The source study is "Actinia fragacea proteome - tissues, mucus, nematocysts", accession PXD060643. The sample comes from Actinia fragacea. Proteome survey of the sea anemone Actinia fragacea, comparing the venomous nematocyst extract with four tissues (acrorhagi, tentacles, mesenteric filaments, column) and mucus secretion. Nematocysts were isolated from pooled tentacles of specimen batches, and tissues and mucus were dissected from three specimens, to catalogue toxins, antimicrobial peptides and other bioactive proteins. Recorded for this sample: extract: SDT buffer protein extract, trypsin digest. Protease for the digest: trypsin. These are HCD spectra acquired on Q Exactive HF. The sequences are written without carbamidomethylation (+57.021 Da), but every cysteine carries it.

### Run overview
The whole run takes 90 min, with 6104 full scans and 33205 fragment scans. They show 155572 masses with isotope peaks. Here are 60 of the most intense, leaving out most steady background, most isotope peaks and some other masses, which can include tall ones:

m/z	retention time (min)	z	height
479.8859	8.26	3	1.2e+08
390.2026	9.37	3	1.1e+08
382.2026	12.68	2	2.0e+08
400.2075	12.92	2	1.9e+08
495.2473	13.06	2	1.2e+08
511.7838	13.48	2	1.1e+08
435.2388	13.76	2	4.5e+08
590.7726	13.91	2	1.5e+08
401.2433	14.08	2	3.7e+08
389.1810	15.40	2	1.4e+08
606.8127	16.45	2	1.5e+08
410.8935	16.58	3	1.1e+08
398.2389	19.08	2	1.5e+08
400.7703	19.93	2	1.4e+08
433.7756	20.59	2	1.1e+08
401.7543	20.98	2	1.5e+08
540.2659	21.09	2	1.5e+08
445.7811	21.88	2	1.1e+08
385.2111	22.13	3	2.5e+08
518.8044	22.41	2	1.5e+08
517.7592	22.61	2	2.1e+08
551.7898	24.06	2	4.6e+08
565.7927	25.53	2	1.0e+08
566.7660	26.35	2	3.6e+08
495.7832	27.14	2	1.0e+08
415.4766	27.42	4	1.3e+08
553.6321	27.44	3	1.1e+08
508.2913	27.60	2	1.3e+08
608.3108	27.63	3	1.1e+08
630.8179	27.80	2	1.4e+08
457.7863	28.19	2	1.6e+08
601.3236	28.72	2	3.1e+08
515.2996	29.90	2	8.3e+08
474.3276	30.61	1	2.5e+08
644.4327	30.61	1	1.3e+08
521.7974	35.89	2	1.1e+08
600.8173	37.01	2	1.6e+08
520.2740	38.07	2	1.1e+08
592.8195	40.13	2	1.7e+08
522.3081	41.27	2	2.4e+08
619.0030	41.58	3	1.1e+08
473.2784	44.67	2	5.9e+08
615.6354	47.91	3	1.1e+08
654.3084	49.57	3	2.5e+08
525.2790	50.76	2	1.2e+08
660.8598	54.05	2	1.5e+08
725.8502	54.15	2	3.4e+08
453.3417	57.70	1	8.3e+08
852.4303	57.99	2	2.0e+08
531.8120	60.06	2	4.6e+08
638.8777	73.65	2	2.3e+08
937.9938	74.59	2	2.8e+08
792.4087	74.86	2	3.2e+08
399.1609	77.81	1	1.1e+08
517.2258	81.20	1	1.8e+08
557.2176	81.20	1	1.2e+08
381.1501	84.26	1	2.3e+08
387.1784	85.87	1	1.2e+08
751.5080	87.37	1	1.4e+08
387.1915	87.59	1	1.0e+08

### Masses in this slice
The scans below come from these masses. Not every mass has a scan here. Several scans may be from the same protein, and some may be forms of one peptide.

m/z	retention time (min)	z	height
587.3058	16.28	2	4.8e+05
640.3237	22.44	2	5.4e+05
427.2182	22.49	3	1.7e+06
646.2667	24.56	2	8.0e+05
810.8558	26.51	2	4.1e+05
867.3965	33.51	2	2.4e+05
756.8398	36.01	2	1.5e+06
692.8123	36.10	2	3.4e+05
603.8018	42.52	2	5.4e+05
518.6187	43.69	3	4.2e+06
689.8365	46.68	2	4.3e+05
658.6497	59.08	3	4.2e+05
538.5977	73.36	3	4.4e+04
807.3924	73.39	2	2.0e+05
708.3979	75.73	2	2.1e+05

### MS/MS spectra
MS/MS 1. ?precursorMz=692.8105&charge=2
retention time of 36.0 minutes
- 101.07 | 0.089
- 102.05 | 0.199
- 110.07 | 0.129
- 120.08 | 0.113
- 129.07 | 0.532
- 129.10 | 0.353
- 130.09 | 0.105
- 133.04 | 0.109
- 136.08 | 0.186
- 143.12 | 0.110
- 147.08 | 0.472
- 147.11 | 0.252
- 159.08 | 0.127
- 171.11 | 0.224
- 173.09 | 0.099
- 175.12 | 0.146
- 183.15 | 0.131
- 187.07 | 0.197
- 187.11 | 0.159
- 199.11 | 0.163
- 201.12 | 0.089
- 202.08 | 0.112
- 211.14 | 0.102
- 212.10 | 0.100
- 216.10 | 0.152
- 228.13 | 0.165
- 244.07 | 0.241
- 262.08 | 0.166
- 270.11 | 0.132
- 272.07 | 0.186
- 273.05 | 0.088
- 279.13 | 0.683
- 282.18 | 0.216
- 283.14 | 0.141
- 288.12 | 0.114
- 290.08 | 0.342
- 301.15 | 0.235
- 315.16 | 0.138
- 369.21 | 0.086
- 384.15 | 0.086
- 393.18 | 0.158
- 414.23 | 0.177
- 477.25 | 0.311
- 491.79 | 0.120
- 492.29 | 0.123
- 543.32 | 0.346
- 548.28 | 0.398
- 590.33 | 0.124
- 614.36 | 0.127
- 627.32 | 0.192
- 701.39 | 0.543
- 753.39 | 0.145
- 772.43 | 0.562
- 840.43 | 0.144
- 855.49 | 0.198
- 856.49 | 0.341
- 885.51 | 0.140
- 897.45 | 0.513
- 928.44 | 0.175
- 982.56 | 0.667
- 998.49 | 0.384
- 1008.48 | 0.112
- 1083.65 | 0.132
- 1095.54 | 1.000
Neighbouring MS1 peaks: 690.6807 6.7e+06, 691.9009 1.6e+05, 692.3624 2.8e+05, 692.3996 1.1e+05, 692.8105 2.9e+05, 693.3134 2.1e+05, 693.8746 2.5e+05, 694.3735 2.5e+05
Call: ECPTGSYICGLK
Probability correct: 0.99
Source protein: Vitelline membrane outer layer protein 1-like isoform X1 (LOC116292775, A0A6P8HHY5, Actinia tenebrosa)
Matched peaks:
147.11 → y1
477.25 → y4
590.33 → y5
753.39 → y6
840.43 → y7
897.45 → y8
998.49 → y9
1095.54 → y10
548.28 → y10²⁺
290.08 → b2
129.10 → y1-H2O
130.09 → y1-NH3
272.07 → b2-H2O
102.05 → a1
262.08 → a2
133.04 → immonium C(cam)
136.08 → immonium Y

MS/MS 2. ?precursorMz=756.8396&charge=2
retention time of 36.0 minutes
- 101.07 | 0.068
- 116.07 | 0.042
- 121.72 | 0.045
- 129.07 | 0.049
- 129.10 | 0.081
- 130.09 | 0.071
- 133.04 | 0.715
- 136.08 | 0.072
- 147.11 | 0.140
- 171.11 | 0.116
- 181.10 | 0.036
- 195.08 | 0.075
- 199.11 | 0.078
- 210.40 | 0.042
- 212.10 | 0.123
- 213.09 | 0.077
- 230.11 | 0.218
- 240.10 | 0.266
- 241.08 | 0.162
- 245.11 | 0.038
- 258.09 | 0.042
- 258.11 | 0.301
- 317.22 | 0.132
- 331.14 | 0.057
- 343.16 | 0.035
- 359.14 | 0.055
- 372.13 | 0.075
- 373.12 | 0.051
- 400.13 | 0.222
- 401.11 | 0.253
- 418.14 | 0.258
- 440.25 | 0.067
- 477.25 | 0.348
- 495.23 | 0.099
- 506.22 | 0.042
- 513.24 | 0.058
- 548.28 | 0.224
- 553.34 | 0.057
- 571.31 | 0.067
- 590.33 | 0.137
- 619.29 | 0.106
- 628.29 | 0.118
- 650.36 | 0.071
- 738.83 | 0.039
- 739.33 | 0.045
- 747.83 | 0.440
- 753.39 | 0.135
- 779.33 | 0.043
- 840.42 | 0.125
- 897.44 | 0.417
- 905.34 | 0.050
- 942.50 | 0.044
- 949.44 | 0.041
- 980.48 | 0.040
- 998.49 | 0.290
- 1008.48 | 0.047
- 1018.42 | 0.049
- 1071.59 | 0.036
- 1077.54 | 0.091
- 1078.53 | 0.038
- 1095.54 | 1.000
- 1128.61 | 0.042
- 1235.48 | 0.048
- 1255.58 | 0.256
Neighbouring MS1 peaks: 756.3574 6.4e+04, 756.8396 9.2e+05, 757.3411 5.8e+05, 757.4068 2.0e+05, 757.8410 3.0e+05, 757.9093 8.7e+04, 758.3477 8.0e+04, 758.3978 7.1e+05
Relative to scan 1, the neutral mass is about 128.06 Da heavier. Recurring here: scan 1's y4, y5, y6, y7, y8, y9, y10 and y10²⁺. Shifted by that mass: scan 1's b2 to 418.14 (b3 here).
Call: QECPTGSYICGLK
Probability correct: 0.99
Source protein: Vitelline membrane outer layer protein 1-like isoform X1 (LOC116292775, A0A6P8HHY5, Actinia tenebrosa)
Matched peaks:
147.11 → y1
317.22 → y3
477.25 → y4
590.33 → y5
753.39 → y6
840.42 → y7
897.44 → y8
998.49 → y9
1095.54 → y10
548.28 → y10²⁺
1255.58 → y11
628.29 → y11²⁺
258.11 → b2
418.14 → b3
129.10 → y1-H2O
130.09 → y1-NH3
980.48 → y9-H2O
1077.54 → y10-H2O
1078.53 → y10-NH3
619.29 → y11-H2O²⁺
240.10 → b2-H2O
241.08 → b2-NH3
400.13 → b3-H2O
401.11 → b3-NH3
905.34 → b8-H2O
1018.42 → b9-H2O
1235.48 → b11-H2O
101.07 → a1
230.11 → a2
747.83 → p-H2O²⁺
171.11 → GL internal
181.10 → PT-H2O internal
199.11 → PT internal
258.09 → CP internal
331.14 → ICG internal
343.16 → PTGS internal
359.14 → CPT internal
506.22 → PTGSY internal
133.04 → immonium C(cam)
136.08 → immonium Y

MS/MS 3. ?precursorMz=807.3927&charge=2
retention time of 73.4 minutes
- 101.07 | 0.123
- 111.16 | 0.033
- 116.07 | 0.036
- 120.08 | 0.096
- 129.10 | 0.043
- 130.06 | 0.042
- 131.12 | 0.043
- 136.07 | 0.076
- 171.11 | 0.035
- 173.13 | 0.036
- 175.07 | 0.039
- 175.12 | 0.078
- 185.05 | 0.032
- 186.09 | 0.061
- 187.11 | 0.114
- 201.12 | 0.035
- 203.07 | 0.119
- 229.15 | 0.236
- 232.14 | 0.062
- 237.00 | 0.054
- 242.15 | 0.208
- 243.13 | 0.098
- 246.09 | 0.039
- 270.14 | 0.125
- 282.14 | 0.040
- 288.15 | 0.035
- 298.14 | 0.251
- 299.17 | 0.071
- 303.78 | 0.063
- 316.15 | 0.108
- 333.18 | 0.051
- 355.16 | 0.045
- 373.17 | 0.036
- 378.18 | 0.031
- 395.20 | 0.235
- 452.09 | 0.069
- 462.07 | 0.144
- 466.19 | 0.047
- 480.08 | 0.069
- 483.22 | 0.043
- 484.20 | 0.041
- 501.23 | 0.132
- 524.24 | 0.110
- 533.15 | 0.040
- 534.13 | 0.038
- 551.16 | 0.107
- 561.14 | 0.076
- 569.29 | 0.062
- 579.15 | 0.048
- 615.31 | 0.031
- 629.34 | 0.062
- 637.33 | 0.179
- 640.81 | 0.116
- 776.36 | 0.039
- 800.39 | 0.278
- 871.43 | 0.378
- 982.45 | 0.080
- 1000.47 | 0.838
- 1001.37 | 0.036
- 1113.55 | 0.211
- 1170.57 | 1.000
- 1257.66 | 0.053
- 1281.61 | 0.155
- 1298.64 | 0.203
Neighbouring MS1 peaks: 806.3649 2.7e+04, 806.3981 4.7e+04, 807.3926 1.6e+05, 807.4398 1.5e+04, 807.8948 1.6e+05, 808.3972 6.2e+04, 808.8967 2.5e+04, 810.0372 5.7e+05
Call: DSLQGIEAYLEYGR
Probability correct: 0.99
Source protein: Chloride intracellular channel exc-4-like (LOC116305270, A0A6P8IYY3, Actinia tenebrosa)
Matched peaks:
175.12 → y1
232.14 → y2
395.20 → y3
524.24 → y4
637.33 → y5
800.39 → y6
871.43 → y7
1000.47 → y8
1113.55 → y9
1170.57 → y10
1298.64 → y11
203.07 → b2
316.15 → b3
501.23 → b5
378.18 → y3-NH3
982.45 → y8-H2O
1281.61 → y11-NH3
640.81 → y11-H2O²⁺
185.05 → b2-H2O
298.14 → b3-H2O
483.22 → b5-H2O
484.20 → b5-NH3
175.07 → a2
288.15 → a3
171.11 → GI internal
173.13 → SL-CO internal
186.09 → QG internal
201.12 → SL internal
242.15 → LQ internal
243.13 → IE internal
299.17 → LQG internal
101.07 → immonium Q
136.07 → immonium Y

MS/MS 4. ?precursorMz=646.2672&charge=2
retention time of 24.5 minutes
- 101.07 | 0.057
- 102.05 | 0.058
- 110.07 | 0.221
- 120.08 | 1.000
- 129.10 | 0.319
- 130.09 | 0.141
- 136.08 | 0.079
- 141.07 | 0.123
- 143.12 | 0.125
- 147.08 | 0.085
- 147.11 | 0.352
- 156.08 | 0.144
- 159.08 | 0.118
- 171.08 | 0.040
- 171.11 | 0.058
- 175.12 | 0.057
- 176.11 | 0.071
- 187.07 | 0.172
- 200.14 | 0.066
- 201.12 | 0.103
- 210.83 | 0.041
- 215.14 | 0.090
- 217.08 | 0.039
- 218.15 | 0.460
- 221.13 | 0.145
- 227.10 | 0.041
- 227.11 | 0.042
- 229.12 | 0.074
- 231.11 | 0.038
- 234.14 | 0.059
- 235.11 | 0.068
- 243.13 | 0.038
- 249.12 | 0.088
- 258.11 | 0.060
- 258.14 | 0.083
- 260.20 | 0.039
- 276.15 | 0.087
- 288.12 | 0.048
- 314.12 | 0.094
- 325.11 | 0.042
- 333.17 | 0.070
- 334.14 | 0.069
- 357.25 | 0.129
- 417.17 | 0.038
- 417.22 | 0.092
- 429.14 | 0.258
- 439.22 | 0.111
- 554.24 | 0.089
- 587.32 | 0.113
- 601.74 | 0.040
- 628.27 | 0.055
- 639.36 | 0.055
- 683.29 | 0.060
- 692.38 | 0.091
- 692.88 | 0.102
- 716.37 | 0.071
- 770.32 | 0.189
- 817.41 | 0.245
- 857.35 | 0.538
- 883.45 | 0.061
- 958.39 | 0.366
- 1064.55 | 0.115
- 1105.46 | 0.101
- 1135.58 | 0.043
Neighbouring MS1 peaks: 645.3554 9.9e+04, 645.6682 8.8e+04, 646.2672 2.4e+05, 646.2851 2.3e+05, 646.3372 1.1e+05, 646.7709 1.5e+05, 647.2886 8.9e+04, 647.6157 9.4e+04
Call: ADFTSSEDYEK
Probability correct: 0.99
Source protein: Serine/arginine-rich splicing factor 2 (LOC116296548, A0A6P8I620, Actinia tenebrosa)
Matched peaks:
147.11 → y1
276.15 → y2
439.22 → y3
554.24 → y4
683.29 → y5
770.32 → y6
857.35 → y7
958.39 → y8
1105.46 → y9
187.07 → b2
334.14 → b3
129.10 → y1-H2O
130.09 → y1-NH3
258.14 → y2-H2O
601.74 → y10-H2O²⁺
417.17 → b4-H2O
159.08 → a2
217.08 → SE internal
221.13 → FT-CO internal
231.11 → FT-H2O internal
249.12 → FT internal
102.05 → immonium E
120.08 → immonium F
136.08 → immonium Y

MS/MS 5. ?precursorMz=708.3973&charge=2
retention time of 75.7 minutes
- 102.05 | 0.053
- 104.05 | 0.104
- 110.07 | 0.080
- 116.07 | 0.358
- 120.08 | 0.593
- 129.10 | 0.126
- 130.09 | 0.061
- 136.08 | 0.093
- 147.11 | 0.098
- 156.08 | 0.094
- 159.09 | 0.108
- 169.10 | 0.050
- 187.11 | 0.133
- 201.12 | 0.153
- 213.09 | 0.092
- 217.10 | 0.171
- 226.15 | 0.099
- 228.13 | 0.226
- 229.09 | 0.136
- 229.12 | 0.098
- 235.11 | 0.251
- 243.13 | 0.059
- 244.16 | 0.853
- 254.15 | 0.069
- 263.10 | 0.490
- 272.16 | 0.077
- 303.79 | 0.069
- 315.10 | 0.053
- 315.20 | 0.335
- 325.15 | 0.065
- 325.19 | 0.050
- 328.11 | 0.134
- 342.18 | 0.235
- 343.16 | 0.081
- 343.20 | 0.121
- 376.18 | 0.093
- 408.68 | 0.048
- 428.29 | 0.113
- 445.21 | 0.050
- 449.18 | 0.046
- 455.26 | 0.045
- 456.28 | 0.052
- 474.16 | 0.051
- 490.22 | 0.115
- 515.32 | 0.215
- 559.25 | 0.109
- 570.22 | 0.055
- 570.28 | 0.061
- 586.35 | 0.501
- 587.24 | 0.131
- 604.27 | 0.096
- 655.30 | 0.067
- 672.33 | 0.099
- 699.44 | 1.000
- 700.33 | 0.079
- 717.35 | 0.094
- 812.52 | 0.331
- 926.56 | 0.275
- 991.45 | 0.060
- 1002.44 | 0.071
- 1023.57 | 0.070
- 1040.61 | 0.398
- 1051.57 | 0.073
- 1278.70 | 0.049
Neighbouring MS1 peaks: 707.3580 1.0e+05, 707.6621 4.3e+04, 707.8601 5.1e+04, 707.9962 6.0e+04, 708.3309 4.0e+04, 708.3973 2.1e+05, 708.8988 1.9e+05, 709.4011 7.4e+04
Call: FDINNIIASLAPK
Probability correct: 0.99
Source protein: Uncharacterized protein LOC116296138 (LOC116296138, A0A6P8HU84, Actinia tenebrosa)
Matched peaks:
147.11 → y1
244.16 → y2
315.20 → y3
428.29 → y4
515.32 → y5
586.35 → y6
699.44 → y7
812.52 → y8
926.56 → y9
1040.61 → y10
263.10 → b2
376.18 → b3
490.22 → b4
604.27 → b5
717.35 → b6
129.10 → y1-H2O
130.09 → y1-NH3
226.15 → y2-H2O
1023.57 → y10-NH3
587.24 → b5-NH3
700.33 → b6-NH3
235.11 → a2
169.10 → AP internal
201.12 → SL internal
228.13 → IN internal
229.09 → NN internal
229.12 → DI internal
254.15 → IAS-H2O internal
272.16 → IAS internal
342.18 → INN internal
343.16 → DIN internal
343.20 → ASLA internal
455.26 → INNI internal
120.08 → immonium F

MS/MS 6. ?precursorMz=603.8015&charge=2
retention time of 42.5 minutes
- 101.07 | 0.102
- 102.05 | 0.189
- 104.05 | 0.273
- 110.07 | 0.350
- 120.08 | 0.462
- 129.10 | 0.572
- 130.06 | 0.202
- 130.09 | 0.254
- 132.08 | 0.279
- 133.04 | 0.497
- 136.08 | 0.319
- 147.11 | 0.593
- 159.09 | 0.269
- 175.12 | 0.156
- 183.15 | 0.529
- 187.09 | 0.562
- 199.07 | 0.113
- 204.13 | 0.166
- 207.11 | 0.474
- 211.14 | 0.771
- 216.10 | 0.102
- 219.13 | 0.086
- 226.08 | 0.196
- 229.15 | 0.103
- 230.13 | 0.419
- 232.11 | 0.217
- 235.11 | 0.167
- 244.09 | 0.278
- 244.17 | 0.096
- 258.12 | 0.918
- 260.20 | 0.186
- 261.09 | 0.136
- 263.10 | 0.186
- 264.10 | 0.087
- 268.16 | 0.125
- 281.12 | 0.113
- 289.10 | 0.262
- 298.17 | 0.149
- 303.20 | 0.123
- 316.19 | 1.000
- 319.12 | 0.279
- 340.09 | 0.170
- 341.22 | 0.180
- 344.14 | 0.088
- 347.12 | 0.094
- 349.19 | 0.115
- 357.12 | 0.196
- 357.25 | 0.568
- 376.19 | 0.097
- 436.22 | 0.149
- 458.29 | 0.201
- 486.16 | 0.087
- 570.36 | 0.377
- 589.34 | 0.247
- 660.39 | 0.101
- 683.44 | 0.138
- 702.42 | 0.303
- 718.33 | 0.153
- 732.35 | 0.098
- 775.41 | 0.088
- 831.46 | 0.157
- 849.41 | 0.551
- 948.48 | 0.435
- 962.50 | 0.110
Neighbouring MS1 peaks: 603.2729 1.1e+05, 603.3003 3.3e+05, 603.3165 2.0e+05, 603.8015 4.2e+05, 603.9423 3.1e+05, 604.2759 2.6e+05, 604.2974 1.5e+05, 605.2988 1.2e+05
Call: ENMEIMTPIK selected as M+1
Probability correct: 0.99
Source protein: Actin-like protein 6A (LOC116286846, A0A6P8H1L2, Actinia tenebrosa)
Matched peaks:
147.11 → y1
260.20 → y2
357.25 → y3
458.29 → y4
589.34 → y5
702.42 → y6
831.46 → y7
962.50 → y8
244.09 → b2
129.10 → y1-H2O
130.09 → y1-NH3
226.08 → b2-H2O
357.12 → b3-H2O
486.16 → b4-H2O
102.05 → a1
216.10 → a2
104.05 → immonium M

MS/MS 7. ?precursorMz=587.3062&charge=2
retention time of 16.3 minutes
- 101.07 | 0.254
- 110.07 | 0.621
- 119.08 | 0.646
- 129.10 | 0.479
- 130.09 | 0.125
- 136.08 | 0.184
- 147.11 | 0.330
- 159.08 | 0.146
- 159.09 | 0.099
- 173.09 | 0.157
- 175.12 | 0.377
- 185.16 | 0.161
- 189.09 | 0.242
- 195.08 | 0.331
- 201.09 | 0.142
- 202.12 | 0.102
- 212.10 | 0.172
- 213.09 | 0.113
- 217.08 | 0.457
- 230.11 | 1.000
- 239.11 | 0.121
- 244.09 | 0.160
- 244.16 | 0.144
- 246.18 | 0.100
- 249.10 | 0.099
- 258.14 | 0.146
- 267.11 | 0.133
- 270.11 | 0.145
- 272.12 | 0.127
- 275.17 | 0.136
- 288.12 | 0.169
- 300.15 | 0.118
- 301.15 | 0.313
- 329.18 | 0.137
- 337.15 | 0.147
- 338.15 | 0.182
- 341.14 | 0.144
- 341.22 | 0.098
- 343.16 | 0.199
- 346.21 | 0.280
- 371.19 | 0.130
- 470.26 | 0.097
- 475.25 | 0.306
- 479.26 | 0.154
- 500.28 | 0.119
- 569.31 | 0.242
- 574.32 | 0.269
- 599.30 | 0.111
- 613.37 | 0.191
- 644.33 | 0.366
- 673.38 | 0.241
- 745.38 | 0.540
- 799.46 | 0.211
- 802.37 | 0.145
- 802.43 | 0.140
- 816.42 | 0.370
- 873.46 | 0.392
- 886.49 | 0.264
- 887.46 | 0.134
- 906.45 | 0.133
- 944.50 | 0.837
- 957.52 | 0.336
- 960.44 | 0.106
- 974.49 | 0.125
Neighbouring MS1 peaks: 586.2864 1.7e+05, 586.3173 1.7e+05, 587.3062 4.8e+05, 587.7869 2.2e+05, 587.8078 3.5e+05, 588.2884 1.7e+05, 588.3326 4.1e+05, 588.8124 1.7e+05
Call: SEASWNVRPK
Probability correct: 0.99
Source protein: Actin-like protein 6A (LOC116286846, A0A6P8H1L2, Actinia tenebrosa)
Matched peaks:
147.11 → y1
244.16 → y2
613.37 → y5
799.46 → y6
886.49 → y7
957.52 → y8
479.26 → y8²⁺
217.08 → b2
288.12 → b3
129.10 → y1-H2O
130.09 → y1-NH3
470.26 → y8-H2O²⁺
270.11 → b3-H2O
189.09 → a2
159.09 → immonium W

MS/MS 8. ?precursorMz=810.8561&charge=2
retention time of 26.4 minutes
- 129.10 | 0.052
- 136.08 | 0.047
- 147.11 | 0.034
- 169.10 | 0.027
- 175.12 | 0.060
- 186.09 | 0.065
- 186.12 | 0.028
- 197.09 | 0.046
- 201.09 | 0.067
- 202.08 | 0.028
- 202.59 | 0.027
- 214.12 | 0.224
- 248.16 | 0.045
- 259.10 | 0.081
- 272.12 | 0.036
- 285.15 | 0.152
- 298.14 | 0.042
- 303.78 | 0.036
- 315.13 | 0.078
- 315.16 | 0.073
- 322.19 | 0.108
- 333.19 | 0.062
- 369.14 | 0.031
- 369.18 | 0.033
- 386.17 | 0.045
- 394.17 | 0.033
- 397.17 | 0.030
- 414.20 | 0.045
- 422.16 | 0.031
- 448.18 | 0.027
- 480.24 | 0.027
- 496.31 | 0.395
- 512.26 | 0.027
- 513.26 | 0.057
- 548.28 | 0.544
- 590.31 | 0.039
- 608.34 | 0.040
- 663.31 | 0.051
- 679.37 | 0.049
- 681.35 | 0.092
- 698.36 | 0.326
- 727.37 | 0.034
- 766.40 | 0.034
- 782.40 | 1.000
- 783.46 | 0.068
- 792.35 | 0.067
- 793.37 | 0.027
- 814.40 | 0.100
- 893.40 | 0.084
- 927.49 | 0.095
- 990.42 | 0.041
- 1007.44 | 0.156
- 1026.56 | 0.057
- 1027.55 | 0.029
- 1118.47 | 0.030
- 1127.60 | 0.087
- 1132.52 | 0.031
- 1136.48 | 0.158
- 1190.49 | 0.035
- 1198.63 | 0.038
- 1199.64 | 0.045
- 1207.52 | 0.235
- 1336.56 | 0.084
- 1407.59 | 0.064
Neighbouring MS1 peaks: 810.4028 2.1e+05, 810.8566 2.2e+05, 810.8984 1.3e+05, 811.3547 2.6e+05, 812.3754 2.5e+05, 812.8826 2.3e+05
Call: VNAEAENTEDPEFR
Probability correct: 0.99
Source protein: Vinculin (LOC116293823, A0A6P8HPZ5, Actinia tenebrosa)
Matched peaks:
175.12 → y1
322.19 → y2
548.28 → y4
663.31 → y5
792.35 → y6
893.40 → y7
1007.44 → y8
1136.48 → y9
1207.52 → y10
1336.56 → y11
1407.59 → y12
214.12 → b2
285.15 → b3
414.20 → b4
990.42 → y8-NH3
1118.47 → y9-H2O
1190.49 → y10-NH3
197.09 → b2-NH3
397.17 → b4-NH3
186.12 → a2
272.12 → AEA internal
315.13 → NAE internal
386.17 → NAEA internal

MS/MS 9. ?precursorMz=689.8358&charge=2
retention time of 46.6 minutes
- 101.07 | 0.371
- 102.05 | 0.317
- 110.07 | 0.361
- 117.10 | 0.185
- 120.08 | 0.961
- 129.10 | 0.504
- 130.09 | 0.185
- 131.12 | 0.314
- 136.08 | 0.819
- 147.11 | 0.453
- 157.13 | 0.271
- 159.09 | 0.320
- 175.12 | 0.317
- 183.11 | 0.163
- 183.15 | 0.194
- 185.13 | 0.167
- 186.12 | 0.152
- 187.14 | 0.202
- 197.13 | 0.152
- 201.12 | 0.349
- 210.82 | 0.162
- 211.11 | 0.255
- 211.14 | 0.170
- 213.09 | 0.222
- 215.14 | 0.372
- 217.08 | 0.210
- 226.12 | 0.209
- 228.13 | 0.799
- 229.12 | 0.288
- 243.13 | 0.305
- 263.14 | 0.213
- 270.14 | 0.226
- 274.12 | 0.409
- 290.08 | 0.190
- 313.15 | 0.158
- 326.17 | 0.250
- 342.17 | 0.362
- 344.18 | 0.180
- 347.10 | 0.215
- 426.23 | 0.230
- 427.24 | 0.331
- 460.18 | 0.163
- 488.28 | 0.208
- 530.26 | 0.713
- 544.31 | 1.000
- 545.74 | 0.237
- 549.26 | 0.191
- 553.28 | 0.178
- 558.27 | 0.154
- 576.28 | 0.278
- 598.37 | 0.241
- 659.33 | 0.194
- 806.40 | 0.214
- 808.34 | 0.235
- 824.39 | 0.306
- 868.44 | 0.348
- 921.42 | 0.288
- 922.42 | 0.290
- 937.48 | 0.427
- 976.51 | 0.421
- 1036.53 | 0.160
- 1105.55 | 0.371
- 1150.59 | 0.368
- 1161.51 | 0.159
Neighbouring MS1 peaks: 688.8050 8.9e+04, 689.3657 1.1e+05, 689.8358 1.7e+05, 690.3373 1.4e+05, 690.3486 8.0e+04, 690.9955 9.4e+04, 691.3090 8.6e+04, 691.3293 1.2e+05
Call: ICEGLFDPSNVK
Probability correct: 0.99
Source protein: Actin-like protein 6A (LOC116286846, A0A6P8H1L2, Actinia tenebrosa)
Matched peaks:
147.11 → y1
544.31 → y5
659.33 → y6
806.40 → y7
976.51 → y9
1105.55 → y10
553.28 → y10²⁺
274.12 → b2
460.18 → b4
129.10 → y1-H2O
130.09 → y1-NH3
347.10 → CEG internal
102.05 → immonium E
120.08 → immonium F

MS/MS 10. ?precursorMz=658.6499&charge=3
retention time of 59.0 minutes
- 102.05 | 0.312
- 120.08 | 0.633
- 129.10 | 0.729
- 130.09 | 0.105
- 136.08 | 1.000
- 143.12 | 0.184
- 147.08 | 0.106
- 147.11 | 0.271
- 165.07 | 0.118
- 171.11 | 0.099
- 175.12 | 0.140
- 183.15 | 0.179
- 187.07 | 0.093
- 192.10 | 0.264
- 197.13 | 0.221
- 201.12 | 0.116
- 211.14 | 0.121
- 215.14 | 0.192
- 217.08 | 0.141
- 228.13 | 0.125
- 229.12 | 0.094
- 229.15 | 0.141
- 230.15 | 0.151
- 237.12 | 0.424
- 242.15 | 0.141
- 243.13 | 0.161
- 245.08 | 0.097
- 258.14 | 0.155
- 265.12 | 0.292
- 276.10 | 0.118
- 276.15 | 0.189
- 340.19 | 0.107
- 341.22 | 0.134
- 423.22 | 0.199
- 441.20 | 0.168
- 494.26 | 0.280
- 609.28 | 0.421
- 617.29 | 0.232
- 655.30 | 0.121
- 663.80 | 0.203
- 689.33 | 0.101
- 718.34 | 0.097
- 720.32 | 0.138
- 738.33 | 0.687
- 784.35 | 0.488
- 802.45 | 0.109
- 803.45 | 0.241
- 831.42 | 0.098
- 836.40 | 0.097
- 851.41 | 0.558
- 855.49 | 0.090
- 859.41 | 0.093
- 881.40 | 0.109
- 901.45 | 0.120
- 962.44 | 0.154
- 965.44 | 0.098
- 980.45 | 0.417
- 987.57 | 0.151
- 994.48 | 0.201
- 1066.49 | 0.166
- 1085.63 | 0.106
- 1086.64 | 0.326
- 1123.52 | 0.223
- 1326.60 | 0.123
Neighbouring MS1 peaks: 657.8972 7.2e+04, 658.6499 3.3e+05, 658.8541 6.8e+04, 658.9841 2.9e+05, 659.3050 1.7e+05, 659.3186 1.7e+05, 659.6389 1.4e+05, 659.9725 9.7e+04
Call: YTFKDEPLEIEDAFEK
Probability correct: 0.99
Source protein: Chloride intracellular channel exc-4-like (LOC116305270, A0A6P8IYY3, Actinia tenebrosa)
Matched peaks:
147.11 → y1
276.15 → y2
423.22 → y3
494.26 → y4
609.28 → y5
738.33 → y6
851.41 → y7
980.45 → y8
265.12 → b2
655.30 → b5
784.35 → b6
881.40 → b7
441.20 → b7²⁺
994.48 → b8
1123.52 → b9
129.10 → y1-H2O
130.09 → y1-NH3
258.14 → y2-H2O
720.32 → y6-H2O
962.44 → y8-H2O
237.12 → a2
183.15 → PL-CO internal
187.07 → DA internal
211.14 → PL internal
215.14 → LE-CO internal
217.08 → DE-CO internal
243.13 → LE internal
245.08 → DE internal
340.19 → EPL internal
102.05 → immonium E
120.08 → immonium F
136.08 → immonium Y

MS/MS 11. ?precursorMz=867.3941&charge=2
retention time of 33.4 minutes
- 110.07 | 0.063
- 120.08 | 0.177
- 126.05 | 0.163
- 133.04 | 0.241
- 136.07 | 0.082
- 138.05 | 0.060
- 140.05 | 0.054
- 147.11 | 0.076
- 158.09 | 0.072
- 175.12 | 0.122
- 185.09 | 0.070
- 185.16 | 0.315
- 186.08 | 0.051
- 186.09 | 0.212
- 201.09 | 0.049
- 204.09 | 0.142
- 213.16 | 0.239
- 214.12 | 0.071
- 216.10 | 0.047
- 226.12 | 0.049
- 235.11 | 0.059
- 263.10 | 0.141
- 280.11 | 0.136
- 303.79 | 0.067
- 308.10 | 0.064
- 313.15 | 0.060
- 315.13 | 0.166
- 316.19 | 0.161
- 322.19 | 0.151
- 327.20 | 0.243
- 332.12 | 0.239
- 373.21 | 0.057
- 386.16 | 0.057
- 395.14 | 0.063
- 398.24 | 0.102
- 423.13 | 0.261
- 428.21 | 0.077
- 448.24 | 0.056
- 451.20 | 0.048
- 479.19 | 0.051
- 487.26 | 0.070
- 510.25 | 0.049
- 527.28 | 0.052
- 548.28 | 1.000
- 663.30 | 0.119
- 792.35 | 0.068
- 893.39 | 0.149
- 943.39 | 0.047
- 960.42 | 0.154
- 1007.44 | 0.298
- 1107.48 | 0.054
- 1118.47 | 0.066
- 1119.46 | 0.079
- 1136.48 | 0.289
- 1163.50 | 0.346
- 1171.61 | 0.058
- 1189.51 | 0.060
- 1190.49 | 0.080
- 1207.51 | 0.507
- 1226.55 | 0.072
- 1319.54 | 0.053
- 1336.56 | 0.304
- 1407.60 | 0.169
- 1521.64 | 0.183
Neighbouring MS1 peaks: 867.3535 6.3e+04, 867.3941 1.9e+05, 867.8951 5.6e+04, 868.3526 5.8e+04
Compared with scan 8, this peptide measures about 113.08 Da heavier. Shared peaks include scan 8's y5, y6, y7, y8, y9, y10, y11 and y12. Shifted by that mass: that scan's b2 to 327.20 (b3 here), b3 to 398.24 (b4 here), b4 to 527.28 (b5 here).
Call: LVNAEAENTEDPEFR
Probability correct: 0.90
Source protein: Vinculin (LOC116293823, A0A6P8HPZ5, Actinia tenebrosa)
Matched peaks:
175.12 → y1
322.19 → y2
548.28 → y4
663.30 → y5
792.35 → y6
893.39 → y7
1007.44 → y8
1136.48 → y9
1207.51 → y10
1336.56 → y11
1407.60 → y12
1521.64 → y13
213.16 → b2
327.20 → b3
398.24 → b4
527.28 → b5
158.09 → y1-NH3
1118.47 → y9-H2O
1119.46 → y9-NH3
1189.51 → y10-H2O
1190.49 → y10-NH3
1319.54 → y11-NH3
510.25 → b5-NH3
185.16 → a2
186.09 → NA internal
201.09 → AE internal
214.12 → VN internal
216.10 → NT internal
315.13 → NAE internal
386.16 → NAEA internal
120.08 → immonium F

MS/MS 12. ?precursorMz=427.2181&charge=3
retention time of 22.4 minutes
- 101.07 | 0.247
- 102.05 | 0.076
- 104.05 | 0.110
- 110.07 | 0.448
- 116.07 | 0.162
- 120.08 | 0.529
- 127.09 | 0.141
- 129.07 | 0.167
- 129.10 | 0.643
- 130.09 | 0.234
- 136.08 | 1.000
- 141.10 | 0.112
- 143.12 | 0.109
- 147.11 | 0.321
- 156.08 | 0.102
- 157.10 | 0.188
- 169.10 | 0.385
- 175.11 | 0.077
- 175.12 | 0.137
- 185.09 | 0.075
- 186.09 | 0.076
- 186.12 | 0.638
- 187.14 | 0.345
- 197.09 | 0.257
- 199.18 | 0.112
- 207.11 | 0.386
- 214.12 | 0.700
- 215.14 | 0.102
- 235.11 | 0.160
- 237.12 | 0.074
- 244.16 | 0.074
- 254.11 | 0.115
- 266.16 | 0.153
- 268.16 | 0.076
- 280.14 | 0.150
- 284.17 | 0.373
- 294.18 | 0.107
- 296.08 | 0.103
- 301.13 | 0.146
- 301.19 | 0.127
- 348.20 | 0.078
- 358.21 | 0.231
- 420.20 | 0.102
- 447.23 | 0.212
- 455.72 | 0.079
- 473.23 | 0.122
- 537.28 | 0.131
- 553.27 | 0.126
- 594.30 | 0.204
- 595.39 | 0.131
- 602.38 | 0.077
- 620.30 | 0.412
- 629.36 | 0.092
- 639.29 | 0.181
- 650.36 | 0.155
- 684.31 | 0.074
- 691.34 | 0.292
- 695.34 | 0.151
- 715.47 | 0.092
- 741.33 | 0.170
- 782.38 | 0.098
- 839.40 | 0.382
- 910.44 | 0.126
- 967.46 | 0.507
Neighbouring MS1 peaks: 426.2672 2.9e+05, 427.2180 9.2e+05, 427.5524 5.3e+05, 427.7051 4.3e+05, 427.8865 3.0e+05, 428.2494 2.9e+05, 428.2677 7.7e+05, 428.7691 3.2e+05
Call: VNVGAGSTFYHK
Probability correct: 0.99
Source protein: Chloride intracellular channel exc-4-like (LOC116305270, A0A6P8IYY3, Actinia tenebrosa)
Matched peaks:
147.11 → y1
284.17 → y2
447.23 → y3
594.30 → y4
695.34 → y5
782.38 → y6
839.40 → y7
420.20 → y7²⁺
910.44 → y8
455.72 → y8²⁺
967.46 → y9
214.12 → b2
129.10 → y1-H2O
130.09 → y1-NH3
266.16 → y2-H2O
197.09 → b2-NH3
186.12 → a2
101.07 → GA-CO internal
129.07 → GA internal
157.10 → VG internal
186.09 → GAG internal
301.13 → YH internal
110.07 → immonium H
120.08 → immonium F
136.08 → immonium Y

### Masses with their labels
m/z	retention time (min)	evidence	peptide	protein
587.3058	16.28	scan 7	SEASWNVRPK	Actin-like protein 6A (A0A6P8H1L2)
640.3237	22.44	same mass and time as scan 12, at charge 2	VNVGAGSTFYHK	Chloride intracellular channel exc-4-like (A0A6P8IYY3)
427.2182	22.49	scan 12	VNVGAGSTFYHK	Chloride intracellular channel exc-4-like (A0A6P8IYY3)
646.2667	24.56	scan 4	ADFTSSEDYEK	Serine/arginine-rich splicing factor 2 (A0A6P8I620)
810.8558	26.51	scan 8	VNAEAENTEDPEFR	Vinculin (A0A6P8HPZ5)
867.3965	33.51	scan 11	LVNAEAENTEDPEFR	Vinculin (A0A6P8HPZ5)
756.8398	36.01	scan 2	QECPTGSYICGLK	Vitelline membrane outer layer protein 1-like isoform X1 (A0A6P8HHY5)
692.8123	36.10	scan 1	ECPTGSYICGLK	Vitelline membrane outer layer protein 1-like isoform X1 (A0A6P8HHY5)
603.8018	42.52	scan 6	ENMEIMTPIK selected as M+1	Actin-like protein 6A (A0A6P8H1L2)
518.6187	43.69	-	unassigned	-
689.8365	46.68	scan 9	ICEGLFDPSNVK	Actin-like protein 6A (A0A6P8H1L2)
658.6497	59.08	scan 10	YTFKDEPLEIEDAFEK	Chloride intracellular channel exc-4-like (A0A6P8IYY3)
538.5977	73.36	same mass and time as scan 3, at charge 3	DSLQGIEAYLEYGR	Chloride intracellular channel exc-4-like (A0A6P8IYY3)
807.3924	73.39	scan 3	DSLQGIEAYLEYGR	Chloride intracellular channel exc-4-like (A0A6P8IYY3)
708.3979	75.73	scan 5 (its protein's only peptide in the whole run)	FDINNIIASLAPK	Uncharacterized protein LOC116296138 (A0A6P8HU84) (rests on one peptide)

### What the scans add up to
- Scans 1 and 2: 2 peptides of Vitelline membrane outer layer protein 1-like isoform X1 (LOC116292775, A0A6P8HHY5, Actinia tenebrosa). These scans cover residues 164-176 of its 210 residues.
- Scans 3, 10 and 12: 3 peptides of Chloride intracellular channel exc-4-like (LOC116305270, A0A6P8IYY3, Actinia tenebrosa). These scans cover residues 77-92, 109-120 and 199-212 of its 254 residues.
- Scans 6, 7 and 9: 3 peptides of Actin-like protein 6A (LOC116286846, A0A6P8H1L2, Actinia tenebrosa). These scans cover residues 84-93, 127-136 and 303-314 of its 428 residues.
- Scans 8 and 11: 2 peptides of Vinculin (LOC116293823, A0A6P8HPZ5, Actinia tenebrosa). These scans cover residues 656-670 of its 970 residues.